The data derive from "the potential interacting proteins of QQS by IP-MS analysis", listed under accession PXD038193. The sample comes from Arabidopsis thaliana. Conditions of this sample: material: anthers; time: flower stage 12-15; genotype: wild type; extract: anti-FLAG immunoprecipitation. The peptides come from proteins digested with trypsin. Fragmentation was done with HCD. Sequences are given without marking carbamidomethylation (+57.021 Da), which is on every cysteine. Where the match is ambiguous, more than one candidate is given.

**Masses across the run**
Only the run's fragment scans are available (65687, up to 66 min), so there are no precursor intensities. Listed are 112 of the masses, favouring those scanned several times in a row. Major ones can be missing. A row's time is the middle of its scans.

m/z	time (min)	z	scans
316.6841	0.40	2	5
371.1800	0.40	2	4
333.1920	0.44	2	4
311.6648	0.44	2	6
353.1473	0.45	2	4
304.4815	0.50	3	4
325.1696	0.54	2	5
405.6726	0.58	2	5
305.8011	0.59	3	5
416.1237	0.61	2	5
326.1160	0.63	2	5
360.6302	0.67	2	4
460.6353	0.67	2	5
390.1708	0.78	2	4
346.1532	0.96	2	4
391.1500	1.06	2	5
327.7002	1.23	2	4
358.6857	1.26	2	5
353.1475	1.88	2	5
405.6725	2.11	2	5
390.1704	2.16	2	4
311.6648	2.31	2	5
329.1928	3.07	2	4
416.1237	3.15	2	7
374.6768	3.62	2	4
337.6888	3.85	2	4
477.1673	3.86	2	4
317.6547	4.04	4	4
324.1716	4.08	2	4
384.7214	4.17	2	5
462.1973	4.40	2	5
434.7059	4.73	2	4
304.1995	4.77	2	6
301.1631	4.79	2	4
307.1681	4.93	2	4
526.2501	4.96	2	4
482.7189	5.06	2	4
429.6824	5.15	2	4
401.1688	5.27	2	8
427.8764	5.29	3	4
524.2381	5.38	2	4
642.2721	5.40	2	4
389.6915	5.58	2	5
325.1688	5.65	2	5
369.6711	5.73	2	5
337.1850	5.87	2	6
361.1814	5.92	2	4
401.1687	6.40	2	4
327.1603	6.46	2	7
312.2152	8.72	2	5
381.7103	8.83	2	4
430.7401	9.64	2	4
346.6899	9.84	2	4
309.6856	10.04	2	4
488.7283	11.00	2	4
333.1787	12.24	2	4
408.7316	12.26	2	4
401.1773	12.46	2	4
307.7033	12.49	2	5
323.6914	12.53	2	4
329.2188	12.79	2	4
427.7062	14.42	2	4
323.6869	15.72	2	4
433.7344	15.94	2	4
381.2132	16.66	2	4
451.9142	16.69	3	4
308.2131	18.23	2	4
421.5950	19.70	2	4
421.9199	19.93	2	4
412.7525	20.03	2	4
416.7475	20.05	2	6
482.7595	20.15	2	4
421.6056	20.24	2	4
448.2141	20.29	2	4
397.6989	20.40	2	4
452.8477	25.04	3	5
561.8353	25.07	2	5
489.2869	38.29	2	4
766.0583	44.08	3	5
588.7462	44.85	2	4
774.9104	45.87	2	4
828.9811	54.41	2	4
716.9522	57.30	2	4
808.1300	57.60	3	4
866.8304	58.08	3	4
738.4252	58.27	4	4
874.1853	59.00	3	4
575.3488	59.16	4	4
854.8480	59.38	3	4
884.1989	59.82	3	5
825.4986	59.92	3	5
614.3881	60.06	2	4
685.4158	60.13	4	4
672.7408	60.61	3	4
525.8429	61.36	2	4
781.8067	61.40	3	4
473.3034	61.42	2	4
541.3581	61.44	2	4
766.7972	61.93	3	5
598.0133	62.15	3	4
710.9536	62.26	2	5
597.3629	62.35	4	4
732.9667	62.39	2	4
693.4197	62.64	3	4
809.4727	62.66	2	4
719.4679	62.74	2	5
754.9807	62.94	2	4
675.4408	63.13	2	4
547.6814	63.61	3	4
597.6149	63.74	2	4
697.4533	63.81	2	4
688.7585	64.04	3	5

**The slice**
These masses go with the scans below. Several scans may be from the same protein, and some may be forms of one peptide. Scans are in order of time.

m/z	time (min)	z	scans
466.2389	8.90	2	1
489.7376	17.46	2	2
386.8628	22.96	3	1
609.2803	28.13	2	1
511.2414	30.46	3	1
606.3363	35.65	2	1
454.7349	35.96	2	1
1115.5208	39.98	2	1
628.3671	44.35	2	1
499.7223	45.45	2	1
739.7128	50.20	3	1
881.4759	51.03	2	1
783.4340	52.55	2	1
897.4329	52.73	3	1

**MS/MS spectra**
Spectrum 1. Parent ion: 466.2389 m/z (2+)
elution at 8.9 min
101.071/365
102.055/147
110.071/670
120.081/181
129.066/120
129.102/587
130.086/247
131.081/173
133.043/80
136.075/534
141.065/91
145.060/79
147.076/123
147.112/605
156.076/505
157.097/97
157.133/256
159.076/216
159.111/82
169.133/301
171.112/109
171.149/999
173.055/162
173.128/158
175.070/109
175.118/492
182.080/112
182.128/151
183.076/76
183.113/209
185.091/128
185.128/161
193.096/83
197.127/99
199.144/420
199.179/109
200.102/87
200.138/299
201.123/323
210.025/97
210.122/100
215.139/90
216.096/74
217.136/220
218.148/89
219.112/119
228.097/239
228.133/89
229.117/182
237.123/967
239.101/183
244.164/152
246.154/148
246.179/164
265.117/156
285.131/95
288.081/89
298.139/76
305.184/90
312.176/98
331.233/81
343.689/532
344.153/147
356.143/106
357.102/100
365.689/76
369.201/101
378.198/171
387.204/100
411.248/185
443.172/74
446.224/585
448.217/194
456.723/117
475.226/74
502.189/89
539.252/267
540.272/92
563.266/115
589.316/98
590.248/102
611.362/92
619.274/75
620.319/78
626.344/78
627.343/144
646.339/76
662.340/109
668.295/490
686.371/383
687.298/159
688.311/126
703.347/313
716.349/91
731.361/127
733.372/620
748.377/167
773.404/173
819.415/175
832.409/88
Annotation: 147.112 y1 | 129.102 y1-H2O | 343.689 y6 2+ | 686.371 y6 | 201.123 y2-NH3 | 200.138 y2-H2O | 130.086 y1-NH3 | 228.097 b3-H2O | 159.076 b2 | 773.404 y7 | 131.081 a2 | 378.198 y7-H2O 2+ | 102.055 immonium E | 387.204 y7 2+ | 589.316 y5 | 141.065 b2-H2O | 218.148 y2 | 331.233 y3
Candidate: ASSPEEIAK
Conf.: almost certain, 99%
Protein: Pentatricopeptide repeat-containing protein At4g35850, mitochondrial (At4g35850, Q8VYR5)

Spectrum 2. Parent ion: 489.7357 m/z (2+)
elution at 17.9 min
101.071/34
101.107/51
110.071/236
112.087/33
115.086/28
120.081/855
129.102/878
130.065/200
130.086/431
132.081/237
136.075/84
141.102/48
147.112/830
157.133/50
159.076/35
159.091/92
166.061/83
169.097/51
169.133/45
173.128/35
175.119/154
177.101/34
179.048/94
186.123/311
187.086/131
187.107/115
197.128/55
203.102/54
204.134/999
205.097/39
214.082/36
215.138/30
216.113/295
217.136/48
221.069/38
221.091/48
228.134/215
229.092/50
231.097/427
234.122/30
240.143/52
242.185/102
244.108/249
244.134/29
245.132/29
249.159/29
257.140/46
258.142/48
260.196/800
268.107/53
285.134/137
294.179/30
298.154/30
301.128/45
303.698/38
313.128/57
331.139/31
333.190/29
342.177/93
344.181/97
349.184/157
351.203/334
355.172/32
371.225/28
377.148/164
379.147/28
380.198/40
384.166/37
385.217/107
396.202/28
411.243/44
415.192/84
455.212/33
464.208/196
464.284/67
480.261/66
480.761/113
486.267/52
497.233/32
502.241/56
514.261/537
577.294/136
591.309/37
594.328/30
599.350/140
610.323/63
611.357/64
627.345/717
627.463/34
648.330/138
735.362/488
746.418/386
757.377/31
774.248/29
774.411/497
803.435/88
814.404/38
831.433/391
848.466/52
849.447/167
Annotation: 735.362 y7 | 216.113 a2 | 244.108 b2 | 464.208 y4 | 349.184 y3 | 175.119 y1 | 648.330 y6 | 577.294 y5 | 159.091 immonium W | 313.128 b3-H2O | 384.166 b4-H2O | 112.087 immonium R-NH3 | 331.139 b3
Candidate: GWSAIDSSR
Conf.: highly likely, 90%
Protein: Pentatricopeptide repeat-containing protein At4g35850, mitochondrial (At4g35850, Q8VYR5)

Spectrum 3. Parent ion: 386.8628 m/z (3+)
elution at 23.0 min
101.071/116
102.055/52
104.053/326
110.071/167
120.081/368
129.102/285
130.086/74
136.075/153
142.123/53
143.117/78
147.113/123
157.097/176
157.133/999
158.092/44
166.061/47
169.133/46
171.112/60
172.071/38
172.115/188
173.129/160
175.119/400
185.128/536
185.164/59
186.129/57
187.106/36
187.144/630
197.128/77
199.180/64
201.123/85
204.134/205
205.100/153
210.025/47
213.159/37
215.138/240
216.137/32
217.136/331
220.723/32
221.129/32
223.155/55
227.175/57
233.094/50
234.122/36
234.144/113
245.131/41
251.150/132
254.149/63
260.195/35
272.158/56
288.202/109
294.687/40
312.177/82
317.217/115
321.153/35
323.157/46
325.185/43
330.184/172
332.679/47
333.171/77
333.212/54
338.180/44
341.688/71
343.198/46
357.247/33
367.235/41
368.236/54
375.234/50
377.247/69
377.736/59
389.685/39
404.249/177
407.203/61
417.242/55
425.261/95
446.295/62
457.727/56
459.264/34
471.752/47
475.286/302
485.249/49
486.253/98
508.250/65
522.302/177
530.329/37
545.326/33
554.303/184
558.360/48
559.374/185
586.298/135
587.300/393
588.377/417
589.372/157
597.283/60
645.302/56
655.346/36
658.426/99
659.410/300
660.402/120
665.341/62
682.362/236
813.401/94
Annotation: 175.119 y1 | 217.136 a2 | 104.053 immonium M | 682.362 y5 | 554.303 y4 | 110.071 immonium H | 101.071 immonium Q | 425.261 y3 | 813.401 y6 | 312.177 y2 | 333.171 y5-NH3 2+ | 341.688 y5 2+ | 665.341 y5-NH3 | 407.203 y6 2+ | 457.727 y7 2+ | 102.055 immonium E | 332.679 y5-H2O 2+ | 158.092 y1-NH3 | 245.131 b2
Candidate: MLTMQELHR
Conf.: almost certain, 99%
Protein: Protochlorophyllide reductase C, chloroplastic (PORC, O48741)

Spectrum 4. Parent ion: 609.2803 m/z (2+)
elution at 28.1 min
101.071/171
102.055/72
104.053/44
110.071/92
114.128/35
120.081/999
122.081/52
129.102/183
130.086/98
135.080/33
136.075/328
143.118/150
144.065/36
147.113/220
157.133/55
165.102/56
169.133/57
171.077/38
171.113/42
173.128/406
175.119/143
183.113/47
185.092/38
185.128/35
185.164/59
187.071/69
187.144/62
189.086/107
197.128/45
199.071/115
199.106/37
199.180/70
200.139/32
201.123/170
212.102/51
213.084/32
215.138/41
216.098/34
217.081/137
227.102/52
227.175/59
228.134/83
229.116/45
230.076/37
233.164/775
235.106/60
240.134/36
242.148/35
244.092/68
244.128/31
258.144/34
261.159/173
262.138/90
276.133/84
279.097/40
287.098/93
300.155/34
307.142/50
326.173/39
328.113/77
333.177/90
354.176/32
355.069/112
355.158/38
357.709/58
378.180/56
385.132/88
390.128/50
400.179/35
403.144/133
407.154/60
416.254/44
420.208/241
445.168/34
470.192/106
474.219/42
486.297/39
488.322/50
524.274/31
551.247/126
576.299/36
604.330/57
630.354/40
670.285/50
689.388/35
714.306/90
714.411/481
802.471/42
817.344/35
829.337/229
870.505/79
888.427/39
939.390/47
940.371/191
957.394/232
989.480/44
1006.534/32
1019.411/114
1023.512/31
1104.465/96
Annotation: 120.081 immonium F | 233.164 a2 | 136.075 immonium Y | 420.208 y4 | 957.394 y8 | 829.337 y7 | 147.113 y1 | 940.371 y8-NH3 | 129.102 y1-H2O | 261.159 b2 | 101.071 immonium Q | 551.247 y5 | 470.192 y8-H2O 2+ | 130.086 y1-NH3 | 1104.465 y9 | 333.177 y3 | 714.306 y6 | 262.138 y2 | 276.133 internal FQ | 187.071 internal AD | 244.092 internal QD | 407.154 internal QDY | 939.390 b8-NH3 | 104.053 immonium M | 279.097 internal DY | 216.098 internal QD-CO | 244.128 y2-H2O
Candidate: LFQDYMSADK
Conf.: almost certain, 99%
Protein: Pentatricopeptide repeat-containing protein At4g35850, mitochondrial (At4g35850, Q8VYR5)

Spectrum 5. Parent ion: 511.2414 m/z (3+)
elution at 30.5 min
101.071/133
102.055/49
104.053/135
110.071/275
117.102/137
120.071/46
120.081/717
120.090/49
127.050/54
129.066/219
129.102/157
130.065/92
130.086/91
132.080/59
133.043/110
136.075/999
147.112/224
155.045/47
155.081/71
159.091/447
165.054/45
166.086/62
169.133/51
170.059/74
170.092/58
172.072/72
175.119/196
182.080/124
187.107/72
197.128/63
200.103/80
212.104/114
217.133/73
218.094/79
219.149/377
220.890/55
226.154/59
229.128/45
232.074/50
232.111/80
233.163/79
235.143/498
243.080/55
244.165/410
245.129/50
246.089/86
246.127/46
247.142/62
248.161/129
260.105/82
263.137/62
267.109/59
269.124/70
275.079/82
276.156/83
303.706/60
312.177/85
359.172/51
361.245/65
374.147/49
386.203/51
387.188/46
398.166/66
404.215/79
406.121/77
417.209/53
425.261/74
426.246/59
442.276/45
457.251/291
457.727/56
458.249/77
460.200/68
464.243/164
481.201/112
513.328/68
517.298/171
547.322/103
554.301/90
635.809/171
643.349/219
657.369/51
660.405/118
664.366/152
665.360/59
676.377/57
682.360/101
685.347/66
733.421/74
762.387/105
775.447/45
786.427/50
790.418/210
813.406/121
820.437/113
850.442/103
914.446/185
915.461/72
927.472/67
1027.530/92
Relative to scan 3, this peptide measures about 373.14 Da heavier. Shared peaks include scan 3's y1, y2, y3, y4, y5, y6 and y7 2+.
Annotation: 110.071 immonium H | 175.119 y1 | 914.446 y7 | 104.053 immonium M | 101.071 immonium Q | 813.406 y6 | 133.043 immonium C(cam) | 682.360 y5 | 1027.530 y8 | 554.301 y4 | 312.177 y2 | 260.105 b2 | 232.111 a2 | 425.261 y3 | 457.727 y7 2+ | 102.055 immonium E | 374.147 b3
Candidate: VCNMLTMQELHR
Conf.: highly likely, 90%
Protein: Protochlorophyllide reductase C, chloroplastic (PORC, O48741)

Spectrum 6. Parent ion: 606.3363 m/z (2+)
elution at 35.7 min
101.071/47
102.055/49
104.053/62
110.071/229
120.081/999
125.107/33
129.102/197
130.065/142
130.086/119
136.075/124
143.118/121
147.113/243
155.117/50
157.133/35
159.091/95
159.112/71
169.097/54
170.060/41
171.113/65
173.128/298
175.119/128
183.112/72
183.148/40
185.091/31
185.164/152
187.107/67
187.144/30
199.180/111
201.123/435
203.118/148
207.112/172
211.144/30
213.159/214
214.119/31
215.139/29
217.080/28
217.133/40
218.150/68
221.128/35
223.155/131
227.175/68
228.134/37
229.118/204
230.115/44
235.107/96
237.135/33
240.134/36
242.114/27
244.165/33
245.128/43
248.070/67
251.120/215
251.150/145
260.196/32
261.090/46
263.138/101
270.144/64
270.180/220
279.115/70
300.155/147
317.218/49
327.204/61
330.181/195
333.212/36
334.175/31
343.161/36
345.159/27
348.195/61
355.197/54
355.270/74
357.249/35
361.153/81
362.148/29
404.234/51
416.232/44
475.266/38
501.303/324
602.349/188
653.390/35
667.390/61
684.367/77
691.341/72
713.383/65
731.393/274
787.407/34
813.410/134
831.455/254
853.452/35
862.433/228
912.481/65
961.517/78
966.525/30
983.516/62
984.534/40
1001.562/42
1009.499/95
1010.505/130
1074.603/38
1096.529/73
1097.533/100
Annotation: 147.113 y1 | 110.071 immonium H | 129.102 y1-H2O | 251.150 b2 | 223.155 a2 | 130.086 y1-NH3 | 961.517 y9 | 102.055 immonium E | 1074.603 y10 | 333.212 y3
Candidate: HLDLASLESVK
Conf.: about even, 45%
Protein: Protochlorophyllide reductase C, chloroplastic (PORC, O48741), if the peptide is right

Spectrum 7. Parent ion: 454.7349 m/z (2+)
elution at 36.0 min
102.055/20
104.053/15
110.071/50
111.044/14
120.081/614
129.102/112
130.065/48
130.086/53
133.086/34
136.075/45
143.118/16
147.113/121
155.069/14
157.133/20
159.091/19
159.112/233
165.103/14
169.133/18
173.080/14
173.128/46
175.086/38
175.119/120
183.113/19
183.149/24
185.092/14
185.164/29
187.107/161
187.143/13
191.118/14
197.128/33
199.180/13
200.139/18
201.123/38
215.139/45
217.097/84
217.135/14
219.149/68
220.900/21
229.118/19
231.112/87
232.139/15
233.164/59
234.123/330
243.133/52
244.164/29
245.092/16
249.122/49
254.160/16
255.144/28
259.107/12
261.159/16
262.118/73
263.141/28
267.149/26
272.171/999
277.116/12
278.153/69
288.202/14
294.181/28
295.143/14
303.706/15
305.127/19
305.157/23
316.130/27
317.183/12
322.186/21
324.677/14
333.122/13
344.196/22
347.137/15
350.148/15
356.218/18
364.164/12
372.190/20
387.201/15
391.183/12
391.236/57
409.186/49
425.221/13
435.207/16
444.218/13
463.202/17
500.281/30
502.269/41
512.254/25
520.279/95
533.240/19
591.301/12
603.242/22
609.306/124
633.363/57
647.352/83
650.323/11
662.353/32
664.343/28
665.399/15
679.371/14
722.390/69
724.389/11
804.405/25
Annotation: 272.171 y2 | 120.081 immonium F | 234.123 a2 | 175.119 y1 | 647.352 y5 | 262.118 b2 | 233.164 internal FL-CO | 409.186 b3 | 201.123 internal LD-CO | 500.281 y4 | 255.144 y2-NH3 | 267.149 internal FF-CO | 229.118 internal LD | 254.160 y2-H2O | 261.159 internal FL | 245.092 b2-NH3 | 387.201 y3 | 295.143 internal FF
Candidate: NFFLDPR
Conf.: highly likely, 95%
Protein: Pentatricopeptide repeat-containing protein At4g35850, mitochondrial (At4g35850, Q8VYR5)

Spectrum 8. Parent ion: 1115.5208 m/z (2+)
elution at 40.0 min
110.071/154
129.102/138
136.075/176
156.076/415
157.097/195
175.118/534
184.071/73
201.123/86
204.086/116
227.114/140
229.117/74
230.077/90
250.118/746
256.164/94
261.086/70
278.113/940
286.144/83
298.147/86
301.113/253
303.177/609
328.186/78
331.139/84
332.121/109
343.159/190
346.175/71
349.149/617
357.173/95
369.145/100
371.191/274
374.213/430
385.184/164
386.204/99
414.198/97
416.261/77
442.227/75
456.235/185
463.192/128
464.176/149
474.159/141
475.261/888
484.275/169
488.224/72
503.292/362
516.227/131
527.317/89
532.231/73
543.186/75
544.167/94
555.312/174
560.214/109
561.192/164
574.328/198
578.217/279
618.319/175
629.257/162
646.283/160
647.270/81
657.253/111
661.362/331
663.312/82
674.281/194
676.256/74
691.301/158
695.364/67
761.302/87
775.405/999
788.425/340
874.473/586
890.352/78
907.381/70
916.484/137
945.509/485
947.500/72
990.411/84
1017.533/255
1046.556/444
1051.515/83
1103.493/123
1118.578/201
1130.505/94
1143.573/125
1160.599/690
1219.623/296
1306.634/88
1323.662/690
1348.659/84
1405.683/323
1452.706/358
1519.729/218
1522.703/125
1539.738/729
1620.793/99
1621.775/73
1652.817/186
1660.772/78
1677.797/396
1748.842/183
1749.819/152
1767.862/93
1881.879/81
Annotation: 775.405 y7 | 278.113 b2 | 475.261 y4 | 250.118 a2 | 1539.738 y14 | 1323.662 y12 | 1160.599 y11 | 349.149 b3 | 303.177 y2 | 874.473 y8 | 175.118 y1 | 945.509 y9 | 1046.556 y10 | 374.213 y3 | 1452.706 y13 | 661.362 y6 | 578.217 b5 | 301.113 internal AND | 574.328 y5 | 674.281 b6-NH3 | 343.159 internal NDL | 1652.817 y15 | 136.075 immonium Y | 561.192 b5-NH3 | 691.301 b6 | 1749.819 y16-H2O | 464.176 internal YAND | 463.192 b4 | 1522.703 y14-NH3 | 1143.573 y11-NH3 | 560.214 b5-H2O | 332.121 b3-NH3 | 386.204 internal NTAV | 414.198 internal ANDL | 1767.862 y16 | 230.077 internal ND | 1306.634 y12-NH3 | 761.302 b7-NH3 | 201.123 internal LS | 331.139 b3-H2O | 663.312 a6 | 1881.879 y17 | 890.352 b8-NH3 | 229.117 internal DL | 261.086 b2-NH3 | 907.381 b8
Candidate: NYANDLSEYNTAVNSVTAQR
Conf.: almost certain, 99%
Protein: Pentatricopeptide repeat-containing protein At4g35850, mitochondrial (At4g35850, Q8VYR5)

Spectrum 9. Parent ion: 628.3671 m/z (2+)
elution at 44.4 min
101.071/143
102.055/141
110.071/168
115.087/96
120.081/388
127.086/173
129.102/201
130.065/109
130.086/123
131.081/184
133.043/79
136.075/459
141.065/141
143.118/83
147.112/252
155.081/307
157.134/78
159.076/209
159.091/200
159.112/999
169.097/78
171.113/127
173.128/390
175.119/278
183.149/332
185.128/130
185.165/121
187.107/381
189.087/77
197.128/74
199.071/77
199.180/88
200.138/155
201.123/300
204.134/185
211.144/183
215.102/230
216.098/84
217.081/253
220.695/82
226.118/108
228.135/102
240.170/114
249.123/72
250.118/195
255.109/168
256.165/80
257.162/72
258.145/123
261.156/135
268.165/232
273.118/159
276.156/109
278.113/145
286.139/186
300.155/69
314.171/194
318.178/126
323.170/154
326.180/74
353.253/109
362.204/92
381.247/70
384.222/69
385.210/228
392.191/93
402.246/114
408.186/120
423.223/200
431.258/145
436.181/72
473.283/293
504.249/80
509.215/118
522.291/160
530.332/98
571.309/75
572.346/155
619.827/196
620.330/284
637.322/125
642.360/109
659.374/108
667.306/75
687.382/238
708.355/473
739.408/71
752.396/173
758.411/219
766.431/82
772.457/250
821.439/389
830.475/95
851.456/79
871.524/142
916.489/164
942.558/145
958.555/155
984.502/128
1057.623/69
Annotation: 187.107 a2 | 147.112 y1 | 772.457 y8 | 215.102 b2 | 385.210 b4 | 129.102 y1-H2O | 314.171 b3 | 204.134 y2 | 431.258 y5 | 942.558 y10 | 871.524 y9 | 102.055 immonium E | 261.156 y3 | 130.086 y1-NH3 | 659.374 y7 | 530.332 y6
Candidate: VDVAVIEVGLGGK
Conf.: almost certain, 99%
Protein: Folylpolyglutamate synthase (FPGS2, F4J2K2)
Apparently also in the isolation window: GPIIFNPPQSAADVAQVR, charge 3, m/z 627.34; its peaks: 155.081 b2 | 175.119 y1 | 268.165 b3 | 381.247 b4 | 402.246 y3 | 473.283 y4 | 642.360 b6 | 687.382 y6 | 758.411 y7 | 916.489 y9

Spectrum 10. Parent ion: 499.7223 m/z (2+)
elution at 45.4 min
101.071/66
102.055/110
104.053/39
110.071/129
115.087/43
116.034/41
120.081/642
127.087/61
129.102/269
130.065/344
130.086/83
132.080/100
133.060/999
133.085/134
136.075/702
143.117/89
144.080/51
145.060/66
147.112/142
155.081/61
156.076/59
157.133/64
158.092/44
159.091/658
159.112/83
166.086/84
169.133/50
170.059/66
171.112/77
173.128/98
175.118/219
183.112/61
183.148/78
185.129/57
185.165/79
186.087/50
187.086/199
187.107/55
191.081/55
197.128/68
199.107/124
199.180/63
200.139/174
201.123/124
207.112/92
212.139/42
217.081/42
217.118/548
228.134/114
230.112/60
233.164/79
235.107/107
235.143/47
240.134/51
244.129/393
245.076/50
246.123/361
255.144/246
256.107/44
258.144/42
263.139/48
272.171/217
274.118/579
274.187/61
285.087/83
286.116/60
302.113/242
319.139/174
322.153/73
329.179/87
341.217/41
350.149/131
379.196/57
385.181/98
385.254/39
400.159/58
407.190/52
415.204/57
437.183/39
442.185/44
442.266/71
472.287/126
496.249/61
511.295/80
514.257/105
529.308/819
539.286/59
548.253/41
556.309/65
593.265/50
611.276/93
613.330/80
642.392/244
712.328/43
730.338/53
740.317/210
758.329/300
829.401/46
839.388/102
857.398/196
Annotation: 133.060 y1 | 136.075 immonium Y | 159.091 immonium W | 244.129 b3 | 302.113 y2-NH3 | 319.139 y2 | 145.060 b2 | 379.196 a4 | 407.190 b4 | 593.265 b5 | 116.034 y1-NH3 | 437.183 internal YWS
Candidate: SGVYWSWN
Conf.: almost certain, 98%
Protein: Protochlorophyllide reductase C, chloroplastic (PORC, O48741) (or a close relative)

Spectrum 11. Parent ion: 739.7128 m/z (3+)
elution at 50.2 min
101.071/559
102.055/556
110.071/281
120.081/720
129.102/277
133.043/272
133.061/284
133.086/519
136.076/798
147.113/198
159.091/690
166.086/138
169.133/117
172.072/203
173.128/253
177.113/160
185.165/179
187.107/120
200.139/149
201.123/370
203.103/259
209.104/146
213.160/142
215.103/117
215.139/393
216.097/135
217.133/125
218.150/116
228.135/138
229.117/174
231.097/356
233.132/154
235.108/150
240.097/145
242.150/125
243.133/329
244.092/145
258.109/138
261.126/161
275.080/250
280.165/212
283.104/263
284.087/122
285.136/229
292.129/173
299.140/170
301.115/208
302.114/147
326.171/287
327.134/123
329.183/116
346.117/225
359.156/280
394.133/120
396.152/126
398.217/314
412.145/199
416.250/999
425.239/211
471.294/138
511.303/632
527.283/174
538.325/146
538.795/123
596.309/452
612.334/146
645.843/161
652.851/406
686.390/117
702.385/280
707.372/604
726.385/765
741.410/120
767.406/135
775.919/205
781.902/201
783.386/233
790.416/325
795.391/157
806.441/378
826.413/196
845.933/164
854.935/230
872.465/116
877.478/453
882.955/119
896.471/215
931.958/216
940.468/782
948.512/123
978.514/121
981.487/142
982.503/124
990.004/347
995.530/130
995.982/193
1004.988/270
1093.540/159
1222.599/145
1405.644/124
Annotation: 416.250 y4 | 136.076 immonium Y | 707.372 y6 | 101.071 immonium Q | 102.055 immonium E | 877.478 y8 | 806.441 y7 | 201.123 y2-NH3 | 231.097 b2 | 326.171 internal PLD | 359.156 b3 | 129.102 y1-H2O | 133.043 immonium C(cam) | 203.103 a2 | 783.386 b7 | 346.117 internal CNA | 896.471 b8 | 425.239 internal PLDV | 147.113 y1 | 527.283 y5-NH3 | 200.139 y2-H2O | 538.325 internal PLDVL | 767.406 y14 2+ | 242.150 internal AAV | 948.512 y9 | 978.514 b9-NH3 | 218.150 y2 | 872.465 y16-H2O 2+
Candidate: TEQPLDVLVCNAAVYQPTAK
Conf.: almost certain, 99%
Protein: Protochlorophyllide reductase C, chloroplastic (PORC, O48741)

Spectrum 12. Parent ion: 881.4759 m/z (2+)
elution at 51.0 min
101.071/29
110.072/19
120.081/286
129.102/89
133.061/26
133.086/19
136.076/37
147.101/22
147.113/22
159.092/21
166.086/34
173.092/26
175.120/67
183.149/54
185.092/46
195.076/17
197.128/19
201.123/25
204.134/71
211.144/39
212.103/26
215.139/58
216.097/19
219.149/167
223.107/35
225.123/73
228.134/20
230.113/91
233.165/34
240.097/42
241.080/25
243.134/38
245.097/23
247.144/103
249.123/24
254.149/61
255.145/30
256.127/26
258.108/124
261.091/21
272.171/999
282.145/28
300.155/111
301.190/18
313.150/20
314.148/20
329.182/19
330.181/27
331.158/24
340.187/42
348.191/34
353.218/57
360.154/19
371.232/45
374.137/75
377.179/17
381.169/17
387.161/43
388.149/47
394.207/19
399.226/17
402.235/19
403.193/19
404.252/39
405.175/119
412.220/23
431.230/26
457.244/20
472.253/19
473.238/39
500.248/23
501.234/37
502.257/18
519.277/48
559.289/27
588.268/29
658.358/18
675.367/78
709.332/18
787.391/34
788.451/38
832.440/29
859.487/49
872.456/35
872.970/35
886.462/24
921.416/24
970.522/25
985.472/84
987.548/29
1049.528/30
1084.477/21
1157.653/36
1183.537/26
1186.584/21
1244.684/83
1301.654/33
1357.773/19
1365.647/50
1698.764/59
Annotation: 120.081 immonium F | 258.108 b2 | 405.175 b3 | 230.113 a2 | 129.102 y1-H2O | 1244.684 y13 | 675.367 y7 | 204.134 y2 | 859.487 y9 | 519.277 y5 | 388.149 b3-NH3 | 371.232 internal ISGL | 240.097 b2-H2O | 404.252 y4 | 788.451 y8 | 501.234 b4-NH3 | 1157.653 y12 | 348.191 internal FIS | 101.071 a1 | 588.268 b5-NH3 | 987.548 y10 | 330.181 internal FIS-H2O | 241.080 b2-NH3 | 970.522 y10-NH3 | 500.248 b4-H2O | 147.113 y1 | 1357.773 y14 | 377.179 a3
Candidate: QEFISGLQALGVDSIGK
Conf.: almost certain, 99%
Protein: Defective in cullin neddylation protein (At3g12760, Q9LTV9)

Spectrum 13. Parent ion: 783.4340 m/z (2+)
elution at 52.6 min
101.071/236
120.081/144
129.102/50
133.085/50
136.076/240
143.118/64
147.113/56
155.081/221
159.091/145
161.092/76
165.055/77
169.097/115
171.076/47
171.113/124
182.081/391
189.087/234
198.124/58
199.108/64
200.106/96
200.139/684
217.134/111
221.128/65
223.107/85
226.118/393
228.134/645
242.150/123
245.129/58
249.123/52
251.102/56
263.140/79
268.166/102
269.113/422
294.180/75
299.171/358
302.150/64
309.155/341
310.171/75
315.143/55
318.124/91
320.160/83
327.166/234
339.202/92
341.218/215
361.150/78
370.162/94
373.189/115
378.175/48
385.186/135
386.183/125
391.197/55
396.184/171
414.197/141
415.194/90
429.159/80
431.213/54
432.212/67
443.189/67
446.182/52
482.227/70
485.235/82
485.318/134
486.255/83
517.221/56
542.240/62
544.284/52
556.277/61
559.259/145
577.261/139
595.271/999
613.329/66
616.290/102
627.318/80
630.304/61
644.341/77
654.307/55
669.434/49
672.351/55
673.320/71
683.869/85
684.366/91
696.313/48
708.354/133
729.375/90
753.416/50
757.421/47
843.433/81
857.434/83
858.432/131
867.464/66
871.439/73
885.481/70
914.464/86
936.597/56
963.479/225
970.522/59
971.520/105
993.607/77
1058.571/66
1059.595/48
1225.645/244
Annotation: 200.139 a2 | 228.134 b2 | 1225.645 y11 | 136.076 immonium Y | 341.218 b3 | 914.464 y8 | 843.433 y7 | 310.171 y2 | 673.320 y5 | 613.329 y11 2+ | 147.113 y1 | 544.284 y4 | 129.102 y1-H2O
Candidate: NILPTLAAVEAYYK
Conf.: almost certain, 99%
Protein: Pentatricopeptide repeat-containing protein At4g35850, mitochondrial (At4g35850, Q8VYR5)

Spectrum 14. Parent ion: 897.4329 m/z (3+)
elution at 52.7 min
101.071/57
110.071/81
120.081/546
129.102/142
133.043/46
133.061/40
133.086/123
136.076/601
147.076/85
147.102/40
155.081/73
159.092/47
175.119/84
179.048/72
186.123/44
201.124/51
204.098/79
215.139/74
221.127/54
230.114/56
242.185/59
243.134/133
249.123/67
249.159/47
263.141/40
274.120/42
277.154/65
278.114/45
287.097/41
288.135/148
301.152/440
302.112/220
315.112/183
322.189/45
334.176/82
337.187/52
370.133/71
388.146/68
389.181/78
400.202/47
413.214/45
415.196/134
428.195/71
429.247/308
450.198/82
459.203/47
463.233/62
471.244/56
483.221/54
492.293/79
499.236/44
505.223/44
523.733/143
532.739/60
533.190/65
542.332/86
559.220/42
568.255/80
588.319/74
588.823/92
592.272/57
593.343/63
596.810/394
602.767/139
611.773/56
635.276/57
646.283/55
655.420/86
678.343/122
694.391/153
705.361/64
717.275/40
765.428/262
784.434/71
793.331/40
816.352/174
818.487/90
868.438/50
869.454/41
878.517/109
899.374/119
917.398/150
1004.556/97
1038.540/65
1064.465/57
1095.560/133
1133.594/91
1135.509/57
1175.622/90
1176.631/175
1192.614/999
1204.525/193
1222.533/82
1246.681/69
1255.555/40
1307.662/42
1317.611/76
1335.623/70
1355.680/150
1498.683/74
Annotation: 1192.614 y11 | 136.076 immonium Y | 120.081 immonium F | 596.810 y11 2+ | 765.428 y7 | 1204.525 b11-H2O | 315.112 internal PGC | 816.352 b7 | 694.391 y6 | 917.398 b8 | 1355.680 y12 | 523.733 b9-H2O 2+ | 602.767 b11-H2O 2+ | 1095.560 y10 | 678.343 y12 2+ | 878.517 y8 | 175.119 y1 | 450.198 b8-H2O 2+ | 1222.533 b11 | 110.071 immonium H | 568.255 b10 2+ | 492.293 y4 | 1317.611 b12-H2O | 1498.683 b13 | 155.081 internal PG | 428.195 internal PGCI | 1335.623 b12 | 249.123 internal TF | 277.154 internal LY | 1038.540 y9 | 593.343 y5 | 532.739 b9 2+ | 1135.509 b10 | 1064.465 b9 | 611.773 b11 2+ | 221.127 internal TF-CO | 201.124 internal VT | 249.159 internal LY-CO | 459.203 b8 2+ | 133.043 immonium C(cam) | 322.189 y2 | 499.236 internal PGCIA | 274.120 internal CI | 559.220 b4 | 717.275 b6
Candidate: YHEETGVTFASLYPGCIATTGLFR
Conf.: almost certain, 99%
Protein: Protochlorophyllide reductase C, chloroplastic (PORC, O48741)

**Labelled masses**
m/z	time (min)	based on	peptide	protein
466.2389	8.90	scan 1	ASSPEEIAK	At4g35850
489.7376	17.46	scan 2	GWSAIDSSR	At4g35850
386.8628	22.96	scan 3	MLTMQELHR	PORC
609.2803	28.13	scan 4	LFQDYMSADK	At4g35850
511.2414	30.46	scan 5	VCNMLTMQELHR	PORC
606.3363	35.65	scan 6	HLDLASLESVK (only a guess)	PORC, if the peptide is right
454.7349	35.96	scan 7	NFFLDPR	At4g35850
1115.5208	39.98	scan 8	NYANDLSEYNTAVNSVTAQR	At4g35850
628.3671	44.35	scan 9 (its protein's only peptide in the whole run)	VDVAVIEVGLGGK	FPGS2 (rests on one peptide)
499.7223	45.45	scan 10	SGVYWSWN	PORC (or a close relative)
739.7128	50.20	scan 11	TEQPLDVLVCNAAVYQPTAK	PORC
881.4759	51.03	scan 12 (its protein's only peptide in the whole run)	QEFISGLQALGVDSIGK	Defective in cullin neddylation protein (Q9LTV9) (rests on one peptide)
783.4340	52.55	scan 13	NILPTLAAVEAYYK	At4g35850
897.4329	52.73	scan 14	YHEETGVTFASLYPGCIATTGLFR	PORC

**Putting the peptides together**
- Scans 1, 2, 4, 7, 8 and 13: 6 peptides of Pentatricopeptide repeat-containing protein At4g35850, mitochondrial (At4g35850, Q8VYR5). These scans cover residues 26-34, 36-55, 214-222, 313-322, 359-365 and 396-409 of its 444 residues.
- Scans 3, 5, 10, 11 and 14: 5 peptides of Protochlorophyllide reductase C, chloroplastic (PORC, O48741). These scans cover residues 164-183, 281-292, 294-317 and 360-367 of its 401 residues. 1 of the peptides could also come from a close relative. Scan 6 may belong here too.